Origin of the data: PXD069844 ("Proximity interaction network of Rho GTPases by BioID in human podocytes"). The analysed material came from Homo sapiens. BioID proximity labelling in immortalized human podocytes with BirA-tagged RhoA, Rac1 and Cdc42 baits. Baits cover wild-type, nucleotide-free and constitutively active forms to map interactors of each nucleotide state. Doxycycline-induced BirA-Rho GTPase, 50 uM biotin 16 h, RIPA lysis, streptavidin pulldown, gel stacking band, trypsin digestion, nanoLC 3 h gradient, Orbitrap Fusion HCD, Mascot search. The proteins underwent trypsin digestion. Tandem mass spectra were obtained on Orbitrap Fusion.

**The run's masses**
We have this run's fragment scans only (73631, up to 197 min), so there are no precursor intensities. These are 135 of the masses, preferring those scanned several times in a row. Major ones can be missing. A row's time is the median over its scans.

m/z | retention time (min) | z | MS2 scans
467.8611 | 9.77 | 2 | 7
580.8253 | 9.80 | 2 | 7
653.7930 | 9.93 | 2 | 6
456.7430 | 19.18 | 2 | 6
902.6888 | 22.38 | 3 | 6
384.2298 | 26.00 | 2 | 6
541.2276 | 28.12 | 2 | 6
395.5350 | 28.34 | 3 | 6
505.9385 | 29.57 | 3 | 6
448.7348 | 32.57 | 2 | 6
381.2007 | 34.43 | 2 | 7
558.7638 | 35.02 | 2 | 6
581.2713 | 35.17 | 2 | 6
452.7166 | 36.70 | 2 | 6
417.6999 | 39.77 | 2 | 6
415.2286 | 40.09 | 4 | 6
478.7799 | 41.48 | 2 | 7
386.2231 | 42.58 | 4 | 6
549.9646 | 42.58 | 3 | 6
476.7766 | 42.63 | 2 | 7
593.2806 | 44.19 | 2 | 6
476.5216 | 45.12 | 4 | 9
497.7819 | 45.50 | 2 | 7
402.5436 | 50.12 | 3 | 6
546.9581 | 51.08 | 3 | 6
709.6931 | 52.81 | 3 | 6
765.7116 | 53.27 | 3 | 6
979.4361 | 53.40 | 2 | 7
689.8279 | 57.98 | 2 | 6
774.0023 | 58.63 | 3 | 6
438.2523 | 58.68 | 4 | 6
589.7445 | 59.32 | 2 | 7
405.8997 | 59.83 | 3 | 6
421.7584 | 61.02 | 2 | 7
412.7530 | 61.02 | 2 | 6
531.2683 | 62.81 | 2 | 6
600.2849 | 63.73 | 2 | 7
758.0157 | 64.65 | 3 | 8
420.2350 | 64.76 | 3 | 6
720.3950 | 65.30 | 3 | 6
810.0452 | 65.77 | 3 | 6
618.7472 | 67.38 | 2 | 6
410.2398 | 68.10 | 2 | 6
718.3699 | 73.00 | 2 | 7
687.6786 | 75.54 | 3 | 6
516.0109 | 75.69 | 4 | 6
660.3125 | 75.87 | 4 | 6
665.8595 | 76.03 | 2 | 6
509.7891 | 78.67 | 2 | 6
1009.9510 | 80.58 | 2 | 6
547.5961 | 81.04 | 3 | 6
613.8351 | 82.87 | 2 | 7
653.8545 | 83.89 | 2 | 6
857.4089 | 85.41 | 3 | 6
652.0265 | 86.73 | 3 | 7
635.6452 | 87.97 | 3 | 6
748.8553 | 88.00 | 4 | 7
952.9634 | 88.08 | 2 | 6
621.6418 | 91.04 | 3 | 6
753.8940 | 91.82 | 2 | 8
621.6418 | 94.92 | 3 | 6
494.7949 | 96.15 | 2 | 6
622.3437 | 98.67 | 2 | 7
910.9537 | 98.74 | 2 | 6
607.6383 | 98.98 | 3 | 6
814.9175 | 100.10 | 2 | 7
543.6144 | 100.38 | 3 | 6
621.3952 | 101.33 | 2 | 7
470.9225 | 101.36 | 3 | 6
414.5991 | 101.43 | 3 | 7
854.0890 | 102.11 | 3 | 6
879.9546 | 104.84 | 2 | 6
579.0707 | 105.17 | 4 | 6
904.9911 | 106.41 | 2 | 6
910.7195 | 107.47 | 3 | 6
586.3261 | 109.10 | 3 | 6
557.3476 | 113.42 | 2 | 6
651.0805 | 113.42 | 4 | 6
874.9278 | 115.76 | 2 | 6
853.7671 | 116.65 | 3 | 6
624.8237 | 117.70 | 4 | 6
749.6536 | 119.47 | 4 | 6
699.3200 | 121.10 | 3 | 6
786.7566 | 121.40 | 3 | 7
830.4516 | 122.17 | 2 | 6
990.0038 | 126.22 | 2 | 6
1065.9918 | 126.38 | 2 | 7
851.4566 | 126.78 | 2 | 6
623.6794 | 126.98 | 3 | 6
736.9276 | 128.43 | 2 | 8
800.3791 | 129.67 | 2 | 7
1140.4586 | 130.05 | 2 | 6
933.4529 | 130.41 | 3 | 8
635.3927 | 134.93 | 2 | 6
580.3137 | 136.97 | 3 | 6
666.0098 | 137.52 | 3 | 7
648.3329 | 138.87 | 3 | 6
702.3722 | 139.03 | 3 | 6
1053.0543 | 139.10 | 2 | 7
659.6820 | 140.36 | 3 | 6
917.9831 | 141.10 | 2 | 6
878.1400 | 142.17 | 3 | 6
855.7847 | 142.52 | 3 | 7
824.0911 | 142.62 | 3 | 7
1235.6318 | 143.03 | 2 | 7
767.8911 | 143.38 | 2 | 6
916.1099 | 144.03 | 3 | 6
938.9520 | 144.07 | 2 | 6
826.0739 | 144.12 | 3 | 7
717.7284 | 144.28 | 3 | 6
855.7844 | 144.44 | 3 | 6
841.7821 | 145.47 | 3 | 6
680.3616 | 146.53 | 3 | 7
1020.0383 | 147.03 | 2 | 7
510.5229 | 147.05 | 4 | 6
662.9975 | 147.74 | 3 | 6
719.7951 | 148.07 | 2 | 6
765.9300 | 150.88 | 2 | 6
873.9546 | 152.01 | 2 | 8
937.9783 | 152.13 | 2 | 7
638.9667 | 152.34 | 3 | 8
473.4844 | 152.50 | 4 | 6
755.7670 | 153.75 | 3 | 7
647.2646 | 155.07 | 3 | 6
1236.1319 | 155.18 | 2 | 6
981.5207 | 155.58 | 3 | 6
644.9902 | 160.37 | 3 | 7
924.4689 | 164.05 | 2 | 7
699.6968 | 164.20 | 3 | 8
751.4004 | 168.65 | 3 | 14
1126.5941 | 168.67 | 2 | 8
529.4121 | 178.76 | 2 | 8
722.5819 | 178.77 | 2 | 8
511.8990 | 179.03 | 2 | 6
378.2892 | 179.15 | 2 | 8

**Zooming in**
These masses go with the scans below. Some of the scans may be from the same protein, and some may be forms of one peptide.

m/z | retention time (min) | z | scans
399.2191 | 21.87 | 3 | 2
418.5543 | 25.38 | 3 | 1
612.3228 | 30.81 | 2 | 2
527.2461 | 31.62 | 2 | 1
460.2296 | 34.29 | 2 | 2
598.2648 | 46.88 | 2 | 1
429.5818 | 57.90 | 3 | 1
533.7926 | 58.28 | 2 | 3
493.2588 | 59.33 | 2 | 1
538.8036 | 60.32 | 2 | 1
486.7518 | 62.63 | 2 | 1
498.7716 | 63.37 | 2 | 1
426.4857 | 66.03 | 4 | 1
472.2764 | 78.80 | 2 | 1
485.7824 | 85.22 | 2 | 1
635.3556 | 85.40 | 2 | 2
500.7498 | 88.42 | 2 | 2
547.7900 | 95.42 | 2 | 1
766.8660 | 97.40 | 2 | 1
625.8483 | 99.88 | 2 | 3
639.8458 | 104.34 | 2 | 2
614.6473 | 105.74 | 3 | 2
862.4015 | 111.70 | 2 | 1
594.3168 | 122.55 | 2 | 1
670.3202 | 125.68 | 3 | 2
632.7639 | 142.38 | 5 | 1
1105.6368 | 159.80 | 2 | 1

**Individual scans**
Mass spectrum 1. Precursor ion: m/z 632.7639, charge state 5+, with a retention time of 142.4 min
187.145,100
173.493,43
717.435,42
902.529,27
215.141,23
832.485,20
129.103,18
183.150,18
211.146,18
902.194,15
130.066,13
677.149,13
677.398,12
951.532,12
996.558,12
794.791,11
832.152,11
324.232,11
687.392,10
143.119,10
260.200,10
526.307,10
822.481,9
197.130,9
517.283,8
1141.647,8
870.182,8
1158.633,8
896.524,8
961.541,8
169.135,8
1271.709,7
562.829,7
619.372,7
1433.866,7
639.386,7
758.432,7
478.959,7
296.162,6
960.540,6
ID: TLAGLPLLVAYKEDEIPVLKDELIHELK [good, 90%]
Protein: Eukaryotic translation initiation factor 5B (EIF5B, O60841)
Assignments:
| m/z | ion |
|---|---|
| 129.103 | y(1)-H2O |
| 183.150 | internal-LP-CO |
| 187.145 | a(2) |
| 197.130 | b(2)-H2O |
| 211.146 | internal-LP |
| 215.141 | b(2) |
| 260.200 | y(2) |
| 324.232 | internal-LPL |
| 526.307 | y(4) |
| 562.829 | y(9)++ |
| 619.372 | y(10)++ |
| 639.386 | y(5) |
| 717.435 | y(12)++ |
| 832.152 | y(21)+++ |
| 832.485 | y(21)+++ isotope |
| 902.194 | y(23)+++ |
| 902.529 | y(23)+++ isotope |
| 951.532 | y(16)-H2O++ |
| 960.540 | y(16)++ |
| 996.558 | y(8) |
| 1141.647 | y(19)++ |
| 1433.866 | y(12) |

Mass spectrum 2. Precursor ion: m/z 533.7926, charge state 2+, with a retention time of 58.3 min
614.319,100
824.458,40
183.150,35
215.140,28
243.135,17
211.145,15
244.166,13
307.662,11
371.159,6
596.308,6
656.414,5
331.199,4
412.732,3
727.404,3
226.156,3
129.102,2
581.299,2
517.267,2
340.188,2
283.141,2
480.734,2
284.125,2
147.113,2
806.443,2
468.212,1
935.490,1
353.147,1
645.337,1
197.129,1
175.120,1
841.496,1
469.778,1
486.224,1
ID: IEPIPGESPK [firm, 99%]
Protein: Eukaryotic translation initiation factor 5B (EIF5B, O60841)
Assignments:
| m/z | ion |
|---|---|
| 129.102 | y(1)-H2O |
| 147.113 | y(1) |
| 183.150 | internal-PI-CO |
| 211.145 | internal-PI |
| 215.140 | a(2) |
| 226.156 | y(2)-H2O |
| 243.135 | b(2) |
| 244.166 | y(2) |
| 284.125 | internal-PGE |
| 307.662 | y(6)++ |
| 331.199 | y(3) |
| 340.188 | b(3) |
| 371.159 | internal-PGES |
| 412.732 | y(8)++ |
| 468.212 | internal-PGESP |
| 517.267 | y(5) |
| 581.299 | internal-PIPGES |
| 596.308 | y(6)-H2O |
| 614.319 | y(6) |
| 727.404 | y(7) |
| 806.443 | y(8)-H2O |
| 824.458 | y(8) |
| 935.490 | y(9)-H2O |

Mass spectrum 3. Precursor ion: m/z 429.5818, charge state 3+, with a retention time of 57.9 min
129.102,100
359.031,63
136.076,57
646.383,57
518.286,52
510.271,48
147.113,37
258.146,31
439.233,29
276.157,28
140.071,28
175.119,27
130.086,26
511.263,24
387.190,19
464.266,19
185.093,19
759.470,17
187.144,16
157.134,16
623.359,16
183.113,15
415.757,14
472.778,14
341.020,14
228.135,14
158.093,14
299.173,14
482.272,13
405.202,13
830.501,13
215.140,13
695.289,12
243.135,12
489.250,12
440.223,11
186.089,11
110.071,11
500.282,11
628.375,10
ID: QTLNAIKLEEK [firm, 99%]
Protein: Eukaryotic translation initiation factor 5B (EIF5B, O60841)
Assignments:
| m/z | ion |
|---|---|
| 129.102 | y(1)-H2O |
| 130.086 | y(1)-NH3 |
| 147.113 | y(1) |
| 158.093 | internal-NA-CO |
| 186.089 | internal-NA |
| 187.144 | internal-TL-CO |
| 215.140 | internal-TL |
| 228.135 | internal-LN |
| 243.135 | internal-LE |
| 258.146 | y(2)-H2O |
| 276.157 | y(2) |
| 299.173 | internal-LNA |
| 387.190 | y(3)-H2O |
| 405.202 | y(3) |
| 415.757 | y(7)++ |
| 439.233 | b(4)-H2O |
| 464.266 | y(8)-NH3++ |
| 472.778 | y(8)++ |
| 510.271 | b(5)-H2O |
| 518.286 | y(4) |
| 623.359 | b(6)-H2O |
| 628.375 | y(5)-H2O |
| 646.383 | y(5) |
| 759.470 | y(6) |
| 830.501 | y(7) |

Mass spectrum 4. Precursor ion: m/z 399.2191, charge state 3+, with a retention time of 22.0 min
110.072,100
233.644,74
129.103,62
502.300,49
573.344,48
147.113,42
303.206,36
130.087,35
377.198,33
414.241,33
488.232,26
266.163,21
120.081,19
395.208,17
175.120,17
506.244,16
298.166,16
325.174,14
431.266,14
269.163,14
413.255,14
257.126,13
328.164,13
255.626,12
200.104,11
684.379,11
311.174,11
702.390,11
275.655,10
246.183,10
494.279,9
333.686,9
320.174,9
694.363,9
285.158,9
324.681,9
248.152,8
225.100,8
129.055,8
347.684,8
ID: HKEVEAAQGVK [firm, 99%]
Protein: Eukaryotic translation initiation factor 5B (EIF5B, O60841)
Assignments:
| m/z | ion |
|---|---|
| 110.072 | imm(H) |
| 129.103 | y(1)-H2O |
| 130.087 | y(1)-NH3 |
| 147.113 | y(1) |
| 200.104 | internal-AQ |
| 246.183 | y(2) |
| 248.152 | b(2)-H2O |
| 257.126 | internal-AQG |
| 266.163 | b(2) |
| 285.158 | internal-QGV |
| 303.206 | y(3) |
| 328.164 | internal-AAQG |
| 347.684 | b(6)++ |
| 377.198 | b(3)-H2O |
| 395.208 | b(3) |
| 413.255 | y(4)-H2O |
| 414.241 | y(4)-NH3 |
| 431.266 | y(4) |
| 494.279 | b(4) |
| 502.300 | y(5) |
| 573.344 | y(6) |
| 684.379 | y(7)-H2O |
| 694.363 | b(6) |
| 702.390 | y(7) |

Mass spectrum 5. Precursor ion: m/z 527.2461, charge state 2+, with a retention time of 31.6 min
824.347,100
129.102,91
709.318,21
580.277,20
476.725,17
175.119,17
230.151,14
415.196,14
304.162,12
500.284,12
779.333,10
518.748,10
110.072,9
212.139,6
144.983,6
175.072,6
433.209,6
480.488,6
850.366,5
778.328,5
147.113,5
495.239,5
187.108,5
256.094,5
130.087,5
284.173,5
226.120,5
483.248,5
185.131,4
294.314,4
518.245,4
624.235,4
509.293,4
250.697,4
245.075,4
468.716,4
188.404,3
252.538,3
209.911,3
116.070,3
ID: TKDEFEER [firm, 99%]
Protein: Eukaryotic translation initiation factor 5B (EIF5B, O60841)
Assignments:
| m/z | ion |
|---|---|
| 175.119 | y(1) |
| 212.139 | b(2)-H2O |
| 230.151 | b(2) |
| 304.162 | y(2) |
| 415.196 | y(3)-H2O |
| 433.209 | y(3) |
| 476.725 | y(7)++ |
| 518.245 | p-H2O++ |
| 580.277 | y(4) |
| 709.318 | y(5) |
| 824.347 | y(6) |

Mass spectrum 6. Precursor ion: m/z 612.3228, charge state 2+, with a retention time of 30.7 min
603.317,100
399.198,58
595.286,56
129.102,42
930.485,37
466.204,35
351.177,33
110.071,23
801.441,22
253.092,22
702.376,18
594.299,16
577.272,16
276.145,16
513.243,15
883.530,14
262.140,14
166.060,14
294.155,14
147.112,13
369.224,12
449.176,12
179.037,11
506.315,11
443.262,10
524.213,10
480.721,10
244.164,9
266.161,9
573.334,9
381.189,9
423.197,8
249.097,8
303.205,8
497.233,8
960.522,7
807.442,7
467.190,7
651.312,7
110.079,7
Compared with scan 4, the neutral mass is about 28.00 Da heavier. The peaks in common include scan 4's y(1), y(3), y(6) and y(7). Moved by the same mass: scan 4's b(2) to 294.155, b(3) to 423.197.
ID: (+27.99)-HKEVEAAQGVK [good, 90%]
Protein: Eukaryotic translation initiation factor 5B (EIF5B, O60841)
Assignments:
| m/z | ion |
|---|---|
| 110.071 | imm(H) |
| 129.102 | y(1)-H2O |
| 147.112 | y(1) |
| 166.060 | b(1) |
| 266.161 | a(2) |
| 276.145 | b(2)-H2O |
| 294.155 | b(2) |
| 303.205 | y(3) |
| 423.197 | b(3) |
| 573.334 | y(6) |
| 603.317 | p-H2O++ |
| 651.312 | b(5) |
| 702.376 | y(7) |
| 801.441 | y(8) |
| 930.485 | y(9) |

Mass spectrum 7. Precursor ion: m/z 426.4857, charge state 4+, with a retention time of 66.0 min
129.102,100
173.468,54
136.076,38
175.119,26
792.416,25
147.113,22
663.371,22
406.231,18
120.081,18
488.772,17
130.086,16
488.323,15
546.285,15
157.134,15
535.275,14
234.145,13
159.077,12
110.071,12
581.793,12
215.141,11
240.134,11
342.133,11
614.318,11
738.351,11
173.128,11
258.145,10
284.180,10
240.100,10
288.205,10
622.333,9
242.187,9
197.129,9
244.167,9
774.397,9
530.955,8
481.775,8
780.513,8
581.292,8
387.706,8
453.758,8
ID: LKEQLDALEKETASK [firm, 99%]
Protein: Intersectin-2 (ITSN2, Q9NZM3)
Assignments:
| m/z | ion |
|---|---|
| 129.102 | y(1)-H2O |
| 130.086 | y(1)-NH3 |
| 147.113 | y(1) |
| 234.145 | y(2) |
| 242.187 | b(2) |
| 387.706 | y(7)-H2O++ |
| 406.231 | y(4) |
| 488.772 | y(9)++ |
| 535.275 | y(5) |
| 546.285 | y(10)++ |
| 663.371 | y(6) |
| 774.397 | y(7)-H2O |
| 792.416 | y(7) |

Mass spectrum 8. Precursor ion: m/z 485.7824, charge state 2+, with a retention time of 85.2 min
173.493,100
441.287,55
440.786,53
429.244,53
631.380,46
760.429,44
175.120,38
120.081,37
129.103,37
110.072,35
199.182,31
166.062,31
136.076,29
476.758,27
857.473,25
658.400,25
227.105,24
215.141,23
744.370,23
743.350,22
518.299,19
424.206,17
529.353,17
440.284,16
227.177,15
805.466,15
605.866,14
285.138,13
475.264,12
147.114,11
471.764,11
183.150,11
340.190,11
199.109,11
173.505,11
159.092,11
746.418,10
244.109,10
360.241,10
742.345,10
ID: LPELLTER [firm, 99%]
Protein: DDB1- and CUL4-associated factor 12-like protein 1 (DCAF12L1, Q5VU92) (or a close relative)
Assignments:
| m/z | ion |
|---|---|
| 175.120 | y(1) |
| 183.150 | a(2) |
| 340.190 | b(3) |
| 429.244 | y(7)++ |
| 518.299 | y(4) |
| 631.380 | y(5) |
| 760.429 | y(6) |
| 857.473 | y(7) |

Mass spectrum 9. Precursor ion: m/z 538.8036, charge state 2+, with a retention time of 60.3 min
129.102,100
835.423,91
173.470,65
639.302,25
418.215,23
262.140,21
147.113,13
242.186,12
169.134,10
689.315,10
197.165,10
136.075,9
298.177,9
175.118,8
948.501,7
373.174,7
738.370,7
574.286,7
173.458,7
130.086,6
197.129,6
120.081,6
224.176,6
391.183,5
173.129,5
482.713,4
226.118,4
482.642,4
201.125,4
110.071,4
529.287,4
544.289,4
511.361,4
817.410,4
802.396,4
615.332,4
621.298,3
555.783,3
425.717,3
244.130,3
ID: KLPVTFEDK [firm, 99%]
Protein: Intersectin-2 (ITSN2, Q9NZM3) (or a close relative)
Assignments:
| m/z | ion |
|---|---|
| 120.081 | imm(F) |
| 129.102 | y(1)-H2O |
| 130.086 | y(1)-NH3 |
| 147.113 | y(1) |
| 169.134 | internal-PV-CO |
| 173.129 | internal-VT-CO |
| 197.129 | internal-PV |
| 201.125 | internal-VT |
| 224.176 | b(2)-H2O |
| 242.186 | b(2) |
| 244.130 | y(2)-H2O |
| 262.140 | y(2) |
| 298.177 | internal-PVT |
| 373.174 | y(3)-H2O |
| 391.183 | y(3) |
| 418.215 | y(7)++ |
| 574.286 | internal-PVTFE |
| 621.298 | y(5)-H2O |
| 639.302 | y(5) |
| 689.315 | internal-PVTFED |
| 738.370 | y(6) |
| 817.410 | y(7)-H2O |
| 835.423 | y(7) |
| 948.501 | y(8) |

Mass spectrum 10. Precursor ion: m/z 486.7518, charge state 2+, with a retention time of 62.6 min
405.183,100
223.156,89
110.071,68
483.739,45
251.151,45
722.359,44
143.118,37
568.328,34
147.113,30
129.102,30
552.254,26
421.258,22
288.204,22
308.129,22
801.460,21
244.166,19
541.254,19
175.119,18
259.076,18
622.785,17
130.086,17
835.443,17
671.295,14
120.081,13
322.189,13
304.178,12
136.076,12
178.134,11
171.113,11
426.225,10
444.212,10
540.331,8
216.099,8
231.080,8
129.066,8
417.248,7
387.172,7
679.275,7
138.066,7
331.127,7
ID: HIAVFPC(+58.01)K [firm, 99%]
Protein: Eukaryotic translation initiation factor 5B (EIF5B, O60841)
Assignments:
| m/z | ion |
|---|---|
| 110.071 | imm(H) |
| 120.081 | imm(F) |
| 129.102 | y(1)-H2O |
| 130.086 | y(1)-NH3 |
| 143.118 | internal-AV-CO |
| 147.113 | y(1) |
| 171.113 | internal-AV |
| 223.156 | a(2) |
| 231.080 | internal-PC(+58.01)-CO |
| 251.151 | b(2) |
| 259.076 | internal-PC(+58.01) |
| 304.178 | b(3)-H2O |
| 308.129 | y(2) |
| 322.189 | b(3) |
| 387.172 | y(3)-H2O |
| 405.183 | y(3) |
| 421.258 | b(4) |
| 540.331 | a(5) |
| 552.254 | y(4) |
| 568.328 | b(5) |
| 722.359 | y(6) |
| 835.443 | y(7) |

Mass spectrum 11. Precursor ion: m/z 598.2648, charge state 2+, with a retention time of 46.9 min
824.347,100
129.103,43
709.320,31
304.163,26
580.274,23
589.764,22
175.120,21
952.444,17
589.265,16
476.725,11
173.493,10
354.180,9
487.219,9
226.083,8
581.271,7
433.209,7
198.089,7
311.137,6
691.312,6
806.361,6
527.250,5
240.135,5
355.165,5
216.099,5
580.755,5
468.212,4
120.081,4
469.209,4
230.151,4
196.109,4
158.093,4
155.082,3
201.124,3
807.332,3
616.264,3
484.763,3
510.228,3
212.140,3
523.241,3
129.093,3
Compared with scan 5, this peptide measures about 142.04 Da heavier. Recurring here: that scan's y(1), y(2), y(3), y(4), y(5), y(6) and y(7)++.
ID: (+27.99)-NTKDEFEER [good, 90%]
Protein: Eukaryotic translation initiation factor 5B (EIF5B, O60841)
Assignments:
| m/z | ion |
|---|---|
| 120.081 | imm(F) |
| 158.093 | y(1)-NH3 |
| 175.120 | y(1) |
| 212.140 | internal-TK-H2O |
| 216.099 | a(2) |
| 226.083 | b(2)-H2O |
| 230.151 | internal-TK |
| 304.163 | y(2) |
| 354.180 | b(3)-H2O |
| 355.165 | y(5)++ |
| 433.209 | y(3) |
| 468.212 | y(7)-NH3++ |
| 469.209 | b(4)-H2O |
| 476.725 | y(7)++ |
| 487.219 | b(4) |
| 527.250 | y(8)++ |
| 580.274 | y(4) |
| 589.265 | p-H2O++ |
| 589.764 | p-H2O++ isotope |
| 616.264 | b(5) |
| 691.312 | y(5)-H2O |
| 709.320 | y(5) |
| 824.347 | y(6) |
| 952.444 | y(7) |

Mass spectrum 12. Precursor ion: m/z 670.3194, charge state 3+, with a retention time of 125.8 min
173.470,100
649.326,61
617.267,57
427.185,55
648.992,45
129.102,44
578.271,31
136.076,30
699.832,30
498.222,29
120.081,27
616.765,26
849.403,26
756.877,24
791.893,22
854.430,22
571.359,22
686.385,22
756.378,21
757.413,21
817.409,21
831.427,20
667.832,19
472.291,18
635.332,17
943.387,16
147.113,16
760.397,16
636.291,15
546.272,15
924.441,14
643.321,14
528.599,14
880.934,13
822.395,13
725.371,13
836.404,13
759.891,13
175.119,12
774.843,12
ID: (-17.03)-QSIDALKDWFRDEM(+15.99)QK [good, 90%]
Protein: Eukaryotic translation initiation factor 5B (EIF5B, O60841)
Assignments:
| m/z | ion |
|---|---|
| 120.081 | imm(F) |
| 129.102 | y(1)-H2O |
| 147.113 | y(1) |
| 427.185 | b(4) |
| 498.222 | b(5) |
| 546.272 | y(8)-CH4SO++ |
| 578.271 | y(8)++ |
| 648.992 | p-CH4SO+++ |
| 649.326 | p-CH4SO+++ isotope |
| 667.832 | y(10)-CH4SO++ |
| 699.832 | y(10)++ |
| 756.378 | y(11)++ |
| 756.877 | y(11)++ isotope |
| 759.891 | y(12)-CH4SO++ |
| 760.397 | y(12)-CH4SO++ isotope |
| 791.893 | y(12)++ |
| 817.409 | y(13)-CH4SO++ |
| 849.403 | y(13)++ |
| 854.430 | b(8) |

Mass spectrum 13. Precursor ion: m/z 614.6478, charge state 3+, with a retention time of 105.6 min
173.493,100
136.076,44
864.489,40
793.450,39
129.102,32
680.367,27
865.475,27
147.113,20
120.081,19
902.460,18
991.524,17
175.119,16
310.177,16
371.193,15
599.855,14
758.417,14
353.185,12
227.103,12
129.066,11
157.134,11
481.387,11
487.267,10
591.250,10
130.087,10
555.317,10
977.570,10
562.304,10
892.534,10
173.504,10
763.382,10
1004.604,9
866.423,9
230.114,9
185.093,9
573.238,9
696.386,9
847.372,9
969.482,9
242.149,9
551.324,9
ID: ETYNTQQLALEQLYK [firm, 99%]
Protein: Intersectin-2 (ITSN2, Q9NZM3)
Assignments:
| m/z | ion |
|---|---|
| 129.102 | y(1)-H2O |
| 130.087 | y(1)-NH3 |
| 136.076 | imm(Y) |
| 147.113 | y(1) |
| 310.177 | y(2) |
| 353.185 | internal-LEQ-H2O |
| 371.193 | internal-LEQ |
| 551.324 | y(4) |
| 591.250 | b(5)-H2O |
| 680.367 | y(5) |
| 793.450 | y(6) |
| 847.372 | b(7)-H2O |
| 864.489 | y(7) |
| 977.570 | y(8) |

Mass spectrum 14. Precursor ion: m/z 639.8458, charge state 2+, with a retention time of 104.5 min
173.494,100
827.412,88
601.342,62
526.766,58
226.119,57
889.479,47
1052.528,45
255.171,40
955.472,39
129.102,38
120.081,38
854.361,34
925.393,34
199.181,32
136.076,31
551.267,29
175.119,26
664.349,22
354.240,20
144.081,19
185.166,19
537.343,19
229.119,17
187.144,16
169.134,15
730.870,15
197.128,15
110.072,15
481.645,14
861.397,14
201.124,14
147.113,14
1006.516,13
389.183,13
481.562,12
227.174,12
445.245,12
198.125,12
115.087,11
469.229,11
ID: ILPQYIFNS(+27.99)R [good, 85%]
Protein: Eukaryotic translation initiation factor 5B (EIF5B, O60841)
Assignments:
| m/z | ion |
|---|---|
| 120.081 | imm(F) |
| 136.076 | imm(Y) |
| 175.119 | y(1) |
| 199.181 | a(2) |
| 227.174 | b(2) |
| 389.183 | internal-PQY |
| 469.229 | y(7)-H2O++ |
| 526.766 | y(8)++ |
| 551.267 | y(4) |
| 664.349 | y(5) |
| 827.412 | y(6) |
| 955.472 | y(7) |
| 1052.528 | y(8) |

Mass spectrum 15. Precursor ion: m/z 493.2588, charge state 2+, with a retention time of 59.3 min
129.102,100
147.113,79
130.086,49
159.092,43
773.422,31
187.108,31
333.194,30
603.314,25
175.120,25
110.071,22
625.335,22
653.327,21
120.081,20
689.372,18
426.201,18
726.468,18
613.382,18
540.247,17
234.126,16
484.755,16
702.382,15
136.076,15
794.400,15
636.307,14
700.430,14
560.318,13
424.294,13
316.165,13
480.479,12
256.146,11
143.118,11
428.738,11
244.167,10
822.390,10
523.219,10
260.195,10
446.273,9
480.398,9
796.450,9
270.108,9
ID: (-17.03)-QGKENLWK [firm, 99%]
Protein: Intersectin-2 (ITSN2, Q9NZM3)
Assignments:
| m/z | ion |
|---|---|
| 129.102 | y(1)-H2O |
| 130.086 | y(1)-NH3 |
| 147.113 | y(1) |
| 159.092 | imm(W) |
| 316.165 | y(2)-NH3 |
| 333.194 | y(2) |
| 426.201 | b(4) |
| 428.738 | y(7)-H2O++ |
| 446.273 | y(3) |
| 484.755 | p-NH3++ |
| 523.219 | b(5)-NH3 |
| 540.247 | b(5) |
| 560.318 | y(4) |
| 625.335 | a(6) |
| 636.307 | b(6)-NH3 |
| 653.327 | b(6) |
| 689.372 | y(5) |
| 822.390 | b(7)-NH3 |

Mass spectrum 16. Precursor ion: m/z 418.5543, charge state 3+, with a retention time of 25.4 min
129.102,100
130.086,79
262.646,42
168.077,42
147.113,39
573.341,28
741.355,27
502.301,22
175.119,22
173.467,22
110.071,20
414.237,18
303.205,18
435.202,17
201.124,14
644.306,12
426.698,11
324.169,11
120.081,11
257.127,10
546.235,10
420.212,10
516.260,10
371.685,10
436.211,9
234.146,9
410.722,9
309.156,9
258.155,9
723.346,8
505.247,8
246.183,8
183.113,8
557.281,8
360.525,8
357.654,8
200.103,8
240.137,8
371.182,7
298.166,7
Relative to scan 4, the neutral mass is about 58.01 Da heavier. Recurring here: that scan's y(1), y(2), y(3), y(5) and y(6). Moved by the same mass: that scan's b(2) to 324.169.
ID: HK(+58.01)EVEAAQGVK [fair, 75%]
Protein: Eukaryotic translation initiation factor 5B (EIF5B, O60841), if the peptide is right
Assignments:
| m/z | ion |
|---|---|
| 110.071 | imm(H) |
| 129.102 | y(1)-H2O |
| 130.086 | y(1)-NH3 |
| 147.113 | y(1) |
| 246.183 | y(2) |
| 257.127 | internal-AQG |
| 303.205 | y(3) |
| 324.169 | b(2) |
| 414.237 | y(4)-NH3 |
| 435.202 | b(3)-H2O |
| 502.301 | y(5) |
| 573.341 | y(6) |

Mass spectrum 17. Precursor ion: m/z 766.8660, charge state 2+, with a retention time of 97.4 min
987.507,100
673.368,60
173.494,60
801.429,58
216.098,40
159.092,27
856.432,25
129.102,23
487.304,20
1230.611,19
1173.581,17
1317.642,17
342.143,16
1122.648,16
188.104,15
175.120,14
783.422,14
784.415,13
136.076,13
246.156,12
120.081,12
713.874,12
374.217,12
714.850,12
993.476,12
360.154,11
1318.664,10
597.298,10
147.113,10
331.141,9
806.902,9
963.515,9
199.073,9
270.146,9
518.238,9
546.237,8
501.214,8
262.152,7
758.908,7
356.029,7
ID: NTSGWWQGELQAR [firm, 99%]
Protein: Intersectin-2 (ITSN2, Q9NZM3)
Assignments:
| m/z | ion |
|---|---|
| 159.092 | imm(W) |
| 175.120 | y(1) |
| 188.104 | a(2) |
| 199.073 | b(2)-NH3 |
| 216.098 | b(2) |
| 246.156 | y(2) |
| 331.141 | internal-SGW |
| 342.143 | b(4)-H2O |
| 360.154 | b(4) |
| 374.217 | y(3) |
| 487.304 | y(4) |
| 501.214 | internal-WQGE |
| 518.238 | a(5) |
| 546.237 | b(5) |
| 673.368 | y(6) |
| 783.422 | y(7)-H2O |
| 801.429 | y(7) |
| 987.507 | y(8) |
| 1173.581 | y(9) |
| 1230.611 | y(10) |
| 1317.642 | y(11) |

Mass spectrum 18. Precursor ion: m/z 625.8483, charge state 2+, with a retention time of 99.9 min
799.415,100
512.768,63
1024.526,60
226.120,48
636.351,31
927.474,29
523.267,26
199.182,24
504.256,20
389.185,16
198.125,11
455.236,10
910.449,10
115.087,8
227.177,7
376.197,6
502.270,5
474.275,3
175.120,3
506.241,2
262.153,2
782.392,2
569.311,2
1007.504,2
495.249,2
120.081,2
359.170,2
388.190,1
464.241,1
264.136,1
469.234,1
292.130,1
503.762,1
Compared with scan 14, the neutral mass is about 28.00 Da lighter. Recurring here: scan 14's b(2) and y(1). Moved by the same mass: scan 14's y(4) to 523.267, y(5) to 636.351, y(6) to 799.415, y(7) to 927.474, y(8) to 1024.526.
ID: ILPQYIFNSR [firm, 99%]
Protein: Eukaryotic translation initiation factor 5B (EIF5B, O60841)
Assignments:
| m/z | ion |
|---|---|
| 120.081 | imm(F) |
| 175.120 | y(1) |
| 198.125 | internal-PQ-CO |
| 199.182 | a(2) |
| 226.120 | internal-PQ |
| 227.177 | b(2) |
| 262.153 | y(2) |
| 264.136 | internal-QY-CO |
| 292.130 | internal-QY |
| 359.170 | y(3)-NH3 |
| 376.197 | y(3) |
| 389.185 | internal-PQY |
| 455.236 | y(7)-H2O++ |
| 464.241 | y(7)++ |
| 502.270 | internal-LPQY |
| 503.762 | y(8)-H2O++ |
| 504.256 | y(8)-NH3++ |
| 506.241 | y(4)-NH3 |
| 512.768 | y(8)++ |
| 523.267 | y(4) |
| 569.311 | y(9)++ |
| 636.351 | y(5) |
| 782.392 | y(6)-NH3 |
| 799.415 | y(6) |
| 910.449 | y(7)-NH3 |
| 927.474 | y(7) |
| 1007.504 | y(8)-NH3 |
| 1024.526 | y(8) |

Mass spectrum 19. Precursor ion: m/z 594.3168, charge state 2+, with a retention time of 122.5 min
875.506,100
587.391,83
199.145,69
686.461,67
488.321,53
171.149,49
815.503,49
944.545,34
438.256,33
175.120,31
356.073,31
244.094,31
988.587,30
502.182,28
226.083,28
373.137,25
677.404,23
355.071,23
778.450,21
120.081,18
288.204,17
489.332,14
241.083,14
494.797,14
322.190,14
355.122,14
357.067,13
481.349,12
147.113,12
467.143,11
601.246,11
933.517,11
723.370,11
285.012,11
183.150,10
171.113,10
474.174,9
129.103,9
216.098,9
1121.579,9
ID: none found

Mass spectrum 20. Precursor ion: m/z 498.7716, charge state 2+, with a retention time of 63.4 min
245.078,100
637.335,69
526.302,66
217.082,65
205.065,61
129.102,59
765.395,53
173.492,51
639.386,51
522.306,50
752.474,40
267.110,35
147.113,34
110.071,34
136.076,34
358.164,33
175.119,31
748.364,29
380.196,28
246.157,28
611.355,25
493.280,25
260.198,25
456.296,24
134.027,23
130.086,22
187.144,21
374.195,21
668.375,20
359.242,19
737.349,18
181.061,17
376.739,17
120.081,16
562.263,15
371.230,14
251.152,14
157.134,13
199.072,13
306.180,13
Compared with scan 1, this peptide measures about 2163.25 Da lighter. The peaks in common include scan 1's y(2), y(4) and y(5).
ID: DELIHELK [firm, 99%]
Protein: Eukaryotic translation initiation factor 5B (EIF5B, O60841)
Assignments:
| m/z | ion |
|---|---|
| 110.071 | imm(H) |
| 129.102 | y(1)-H2O |
| 130.086 | y(1)-NH3 |
| 147.113 | y(1) |
| 217.082 | a(2) |
| 245.078 | b(2) |
| 260.198 | y(2) |
| 358.164 | b(3) |
| 371.230 | y(3)-H2O |
| 376.739 | y(6)++ |
| 380.196 | internal-IHE |
| 493.280 | internal-ELIH |
| 526.302 | y(4) |
| 639.386 | y(5) |
| 737.349 | b(6) |
| 752.474 | y(6) |

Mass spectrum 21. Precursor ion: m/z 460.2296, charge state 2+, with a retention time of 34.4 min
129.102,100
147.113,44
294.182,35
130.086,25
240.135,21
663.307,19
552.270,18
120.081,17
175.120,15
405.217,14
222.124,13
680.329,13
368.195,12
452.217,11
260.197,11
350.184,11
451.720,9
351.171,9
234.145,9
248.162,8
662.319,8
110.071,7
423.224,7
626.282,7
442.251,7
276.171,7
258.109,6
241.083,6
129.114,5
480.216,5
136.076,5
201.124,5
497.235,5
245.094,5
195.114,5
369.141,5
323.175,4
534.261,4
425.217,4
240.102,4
ID: (-17.03)-QKQEEFK [firm, 99%]
Protein: Eukaryotic translation initiation factor 5B (EIF5B, O60841)
Assignments:
| m/z | ion |
|---|---|
| 120.081 | imm(F) |
| 129.102 | y(1)-H2O |
| 130.086 | y(1)-NH3 |
| 147.113 | y(1) |
| 222.124 | b(2)-H2O |
| 240.135 | b(2) |
| 258.109 | internal-QE |
| 276.171 | y(2)-H2O |
| 294.182 | y(2) |
| 350.184 | b(3)-H2O |
| 351.171 | b(3)-NH3 |
| 368.195 | b(3) |
| 405.217 | y(3)-H2O |
| 423.224 | y(3) |
| 451.720 | p-NH3++ |
| 480.216 | b(4)-NH3 |
| 497.235 | b(4) |
| 534.261 | y(4)-H2O |
| 552.270 | y(4) |
| 626.282 | b(5) |
| 662.319 | y(5)-H2O |
| 663.307 | y(5)-NH3 |
| 680.329 | y(5) |

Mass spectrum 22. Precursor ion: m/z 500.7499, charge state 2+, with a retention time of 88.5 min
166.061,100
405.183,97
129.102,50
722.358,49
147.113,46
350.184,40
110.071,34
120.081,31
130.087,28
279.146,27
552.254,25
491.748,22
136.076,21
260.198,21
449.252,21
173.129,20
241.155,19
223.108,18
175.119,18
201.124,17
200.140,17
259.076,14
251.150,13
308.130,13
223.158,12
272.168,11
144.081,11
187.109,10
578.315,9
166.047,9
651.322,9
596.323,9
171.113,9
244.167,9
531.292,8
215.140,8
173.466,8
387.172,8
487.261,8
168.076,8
Relative to scan 10, the neutral mass is about 28.00 Da heavier. The peaks in common include that scan's y(1), y(2), y(3), y(4) and y(6). Shifted by that mass: scan 10's b(2) to 279.146, b(3) to 350.184, b(4) to 449.252, b(5) to 596.323.
ID: (+27.99)-HIAVFPC(+58.01)K [good, 90%]
Protein: Eukaryotic translation initiation factor 5B (EIF5B, O60841)
Assignments:
| m/z | ion |
|---|---|
| 110.071 | imm(H) |
| 120.081 | imm(F) |
| 129.102 | y(1)-H2O |
| 130.087 | y(1)-NH3 |
| 147.113 | y(1) |
| 166.061 | b(1) |
| 171.113 | internal-AV |
| 251.150 | a(2) |
| 259.076 | internal-PC(+58.01) |
| 279.146 | b(2) |
| 308.130 | y(2) |
| 350.184 | b(3) |
| 387.172 | y(3)-H2O |
| 405.183 | y(3) |
| 449.252 | b(4) |
| 491.748 | p-H2O++ |
| 552.254 | y(4) |
| 578.315 | b(5)-H2O |
| 596.323 | b(5) |
| 651.322 | y(5) |
| 722.358 | y(6) |

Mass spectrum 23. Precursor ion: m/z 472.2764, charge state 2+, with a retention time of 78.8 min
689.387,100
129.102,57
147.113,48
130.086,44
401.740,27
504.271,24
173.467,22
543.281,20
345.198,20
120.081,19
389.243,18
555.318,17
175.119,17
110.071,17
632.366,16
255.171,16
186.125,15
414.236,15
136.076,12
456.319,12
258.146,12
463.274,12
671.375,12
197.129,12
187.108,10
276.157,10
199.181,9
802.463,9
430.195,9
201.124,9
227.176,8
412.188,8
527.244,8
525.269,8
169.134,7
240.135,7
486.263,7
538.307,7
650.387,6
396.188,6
ID: (+27.99)-ILGKDLEK [good, 90%]
Protein: Eukaryotic translation initiation factor 5B (EIF5B, O60841)
Assignments:
| m/z | ion |
|---|---|
| 129.102 | y(1)-H2O |
| 130.086 | y(1)-NH3 |
| 147.113 | y(1) |
| 186.125 | internal-GK |
| 227.176 | a(2) |
| 255.171 | b(2) |
| 258.146 | y(2)-H2O |
| 276.157 | y(2) |
| 345.198 | y(6)++ |
| 389.243 | y(3) |
| 401.740 | y(7)++ |
| 414.236 | internal-LGKD |
| 463.274 | p-H2O++ |
| 486.263 | y(4)-H2O |
| 504.271 | y(4) |
| 555.318 | b(5) |
| 632.366 | y(5) |
| 650.387 | b(6)-H2O |
| 671.375 | y(6)-H2O |
| 689.387 | y(6) |

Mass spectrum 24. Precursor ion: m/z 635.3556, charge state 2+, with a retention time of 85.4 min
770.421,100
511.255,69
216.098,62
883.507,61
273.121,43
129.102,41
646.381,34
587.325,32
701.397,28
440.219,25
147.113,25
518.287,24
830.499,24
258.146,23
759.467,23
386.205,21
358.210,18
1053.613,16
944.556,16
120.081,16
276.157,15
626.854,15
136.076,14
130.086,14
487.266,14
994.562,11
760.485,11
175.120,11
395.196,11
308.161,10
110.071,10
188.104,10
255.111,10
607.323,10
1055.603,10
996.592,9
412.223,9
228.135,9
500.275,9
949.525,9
Relative to scan 3, this peptide measures about 17.03 Da lighter. Shared peaks include that scan's y(1), y(2), y(4), y(5), y(6) and y(7).
ID: (-17.03)-QTLNAIKLEEK [firm, 99%]
Protein: Eukaryotic translation initiation factor 5B (EIF5B, O60841)
Assignments:
| m/z | ion |
|---|---|
| 129.102 | y(1)-H2O |
| 130.086 | y(1)-NH3 |
| 147.113 | y(1) |
| 258.146 | y(2)-H2O |
| 276.157 | y(2) |
| 308.161 | b(3)-H2O |
| 412.223 | a(4) |
| 440.219 | b(4) |
| 500.275 | y(4)-H2O |
| 511.255 | b(5) |
| 518.287 | y(4) |
| 626.854 | p-NH3++ |
| 646.381 | y(5) |
| 759.467 | y(6) |
| 830.499 | y(7) |
| 944.556 | y(8) |
| 994.562 | b(9) |

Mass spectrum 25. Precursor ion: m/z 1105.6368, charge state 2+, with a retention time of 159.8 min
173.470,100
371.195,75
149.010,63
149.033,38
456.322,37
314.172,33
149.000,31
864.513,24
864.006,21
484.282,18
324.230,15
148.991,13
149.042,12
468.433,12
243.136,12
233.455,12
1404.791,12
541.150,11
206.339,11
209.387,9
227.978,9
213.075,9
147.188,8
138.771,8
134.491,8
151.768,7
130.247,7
ID: (+27.99)-TLAGLPLLVAYKEDEIPVLK [speculative, 35%]
Protein: Eukaryotic translation initiation factor 5B (EIF5B, O60841), if the peptide is right
Assignments:
| m/z | ion |
|---|---|
| 243.136 | b(2) |
| 314.172 | b(3) |
| 324.230 | internal-LPL |
| 371.195 | b(4) |
| 456.322 | y(4) |
| 484.282 | b(5) |
| 864.006 | y(15)++ |
| 864.513 | y(15)++ isotope |

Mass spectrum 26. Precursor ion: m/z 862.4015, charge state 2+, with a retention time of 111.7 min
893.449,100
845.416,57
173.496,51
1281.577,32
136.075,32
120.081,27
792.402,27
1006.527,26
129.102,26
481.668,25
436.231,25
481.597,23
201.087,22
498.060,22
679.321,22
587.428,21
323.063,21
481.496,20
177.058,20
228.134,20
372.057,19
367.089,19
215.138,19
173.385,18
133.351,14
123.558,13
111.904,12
ID: EALENC(+58.01)ITLQDFNR [firm, 99%]
Protein: Condensin complex subunit 3 (NCAPG, Q9BPX3)
Assignments:
| m/z | ion |
|---|---|
| 120.081 | imm(F) |
| 201.087 | b(2) |
| 436.231 | y(3) |
| 679.321 | y(5) |
| 792.402 | y(6) |
| 893.449 | y(7) |
| 1006.527 | y(8) |
| 1281.577 | y(10) |

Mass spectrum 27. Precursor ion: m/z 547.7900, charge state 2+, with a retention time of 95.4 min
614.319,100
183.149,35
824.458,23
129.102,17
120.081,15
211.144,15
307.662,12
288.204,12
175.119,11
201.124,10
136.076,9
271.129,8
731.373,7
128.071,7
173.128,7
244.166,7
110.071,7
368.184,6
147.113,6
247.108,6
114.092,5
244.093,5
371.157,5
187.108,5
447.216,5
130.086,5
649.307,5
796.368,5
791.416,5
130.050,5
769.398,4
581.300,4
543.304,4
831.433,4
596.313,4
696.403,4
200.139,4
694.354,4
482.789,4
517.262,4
Compared with scan 2, this peptide measures about 27.99 Da heavier. Recurring here: scan 2's y(1), y(2), y(5), y(6), y(6)++ and y(8). Shifted by that mass: scan 2's b(2) to 271.129, b(3) to 368.184.
ID: (+27.99)-IEPIPGESPK [good, 90%]
Protein: Eukaryotic translation initiation factor 5B (EIF5B, O60841)
Assignments:
| m/z | ion |
|---|---|
| 114.092 | a(1) |
| 129.102 | y(1)-H2O |
| 130.086 | y(1)-NH3 |
| 147.113 | y(1) |
| 183.149 | internal-PI-CO |
| 211.144 | internal-PI |
| 244.166 | y(2) |
| 271.129 | b(2) |
| 307.662 | y(6)++ |
| 368.184 | b(3) |
| 371.157 | internal-PGES |
| 517.262 | y(5) |
| 596.313 | y(6)-H2O |
| 614.319 | y(6) |
| 824.458 | y(8) |

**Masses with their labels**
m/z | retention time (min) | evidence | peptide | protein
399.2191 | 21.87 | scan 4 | HKEVEAAQGVK | EIF5B
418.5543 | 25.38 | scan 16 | HK(+58.01)EVEAAQGVK (uncertain) | EIF5B, if the peptide is right
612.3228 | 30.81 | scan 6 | (+27.99)-HKEVEAAQGVK | EIF5B
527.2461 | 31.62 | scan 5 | TKDEFEER | EIF5B
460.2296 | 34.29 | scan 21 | (-17.03)-QKQEEFK | EIF5B
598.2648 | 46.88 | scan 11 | (+27.99)-NTKDEFEER | EIF5B
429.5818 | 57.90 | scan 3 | QTLNAIKLEEK | EIF5B
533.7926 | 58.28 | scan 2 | IEPIPGESPK | EIF5B
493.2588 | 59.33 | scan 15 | (-17.03)-QGKENLWK | ITSN2
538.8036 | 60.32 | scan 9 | KLPVTFEDK | ITSN2 (or a close relative)
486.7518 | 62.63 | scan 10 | HIAVFPC(+58.01)K | EIF5B
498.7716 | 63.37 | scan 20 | DELIHELK | EIF5B
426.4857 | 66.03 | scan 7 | LKEQLDALEKETASK | ITSN2
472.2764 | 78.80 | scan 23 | (+27.99)-ILGKDLEK | EIF5B
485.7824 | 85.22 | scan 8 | LPELLTER | DCAF12L1 (or a close relative)
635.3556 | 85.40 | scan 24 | (-17.03)-QTLNAIKLEEK | EIF5B
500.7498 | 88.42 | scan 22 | (+27.99)-HIAVFPC(+58.01)K | EIF5B
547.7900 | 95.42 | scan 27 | (+27.99)-IEPIPGESPK | EIF5B
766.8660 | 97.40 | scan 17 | NTSGWWQGELQAR | ITSN2
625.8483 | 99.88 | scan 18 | ILPQYIFNSR | EIF5B
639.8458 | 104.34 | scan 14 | ILPQYIFNS(+27.99)R | EIF5B
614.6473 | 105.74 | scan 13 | ETYNTQQLALEQLYK | ITSN2
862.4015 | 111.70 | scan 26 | EALENC(+58.01)ITLQDFNR | NCAPG
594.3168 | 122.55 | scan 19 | unlabelled | -
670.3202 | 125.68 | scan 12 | (-17.03)-QSIDALKDWFRDEM(+15.99)QK | EIF5B
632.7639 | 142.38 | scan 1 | TLAGLPLLVAYKEDEIPVLKDELIHELK | EIF5B
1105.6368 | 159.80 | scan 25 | (+27.99)-TLAGLPLLVAYKEDEIPVLK (only a guess) | EIF5B, if the peptide is right

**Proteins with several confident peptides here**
- Scans 1, 2, 3, 4, 5, 6, 10, 11, 12, 14, 18, 20, 21, 22, 23, 24 and 27: 12 peptides of Eukaryotic translation initiation factor 5B (EIF5B, O60841). These scans cover residues 782-790, 922-979, 1079-1093, 1096-1105, 1161-1170 and 1189-1204 of its 1220 residues. Scans 16 and 25 may belong here too.
- Scans 7, 9, 13, 15 and 17: 5 peptides of Intersectin-2 (ITSN2, Q9NZM3). These scans cover residues 358-366, 595-609, 652-666, 698-705 and 1086-1098 of its 1697 residues. 1 of the peptides could also come from a close relative.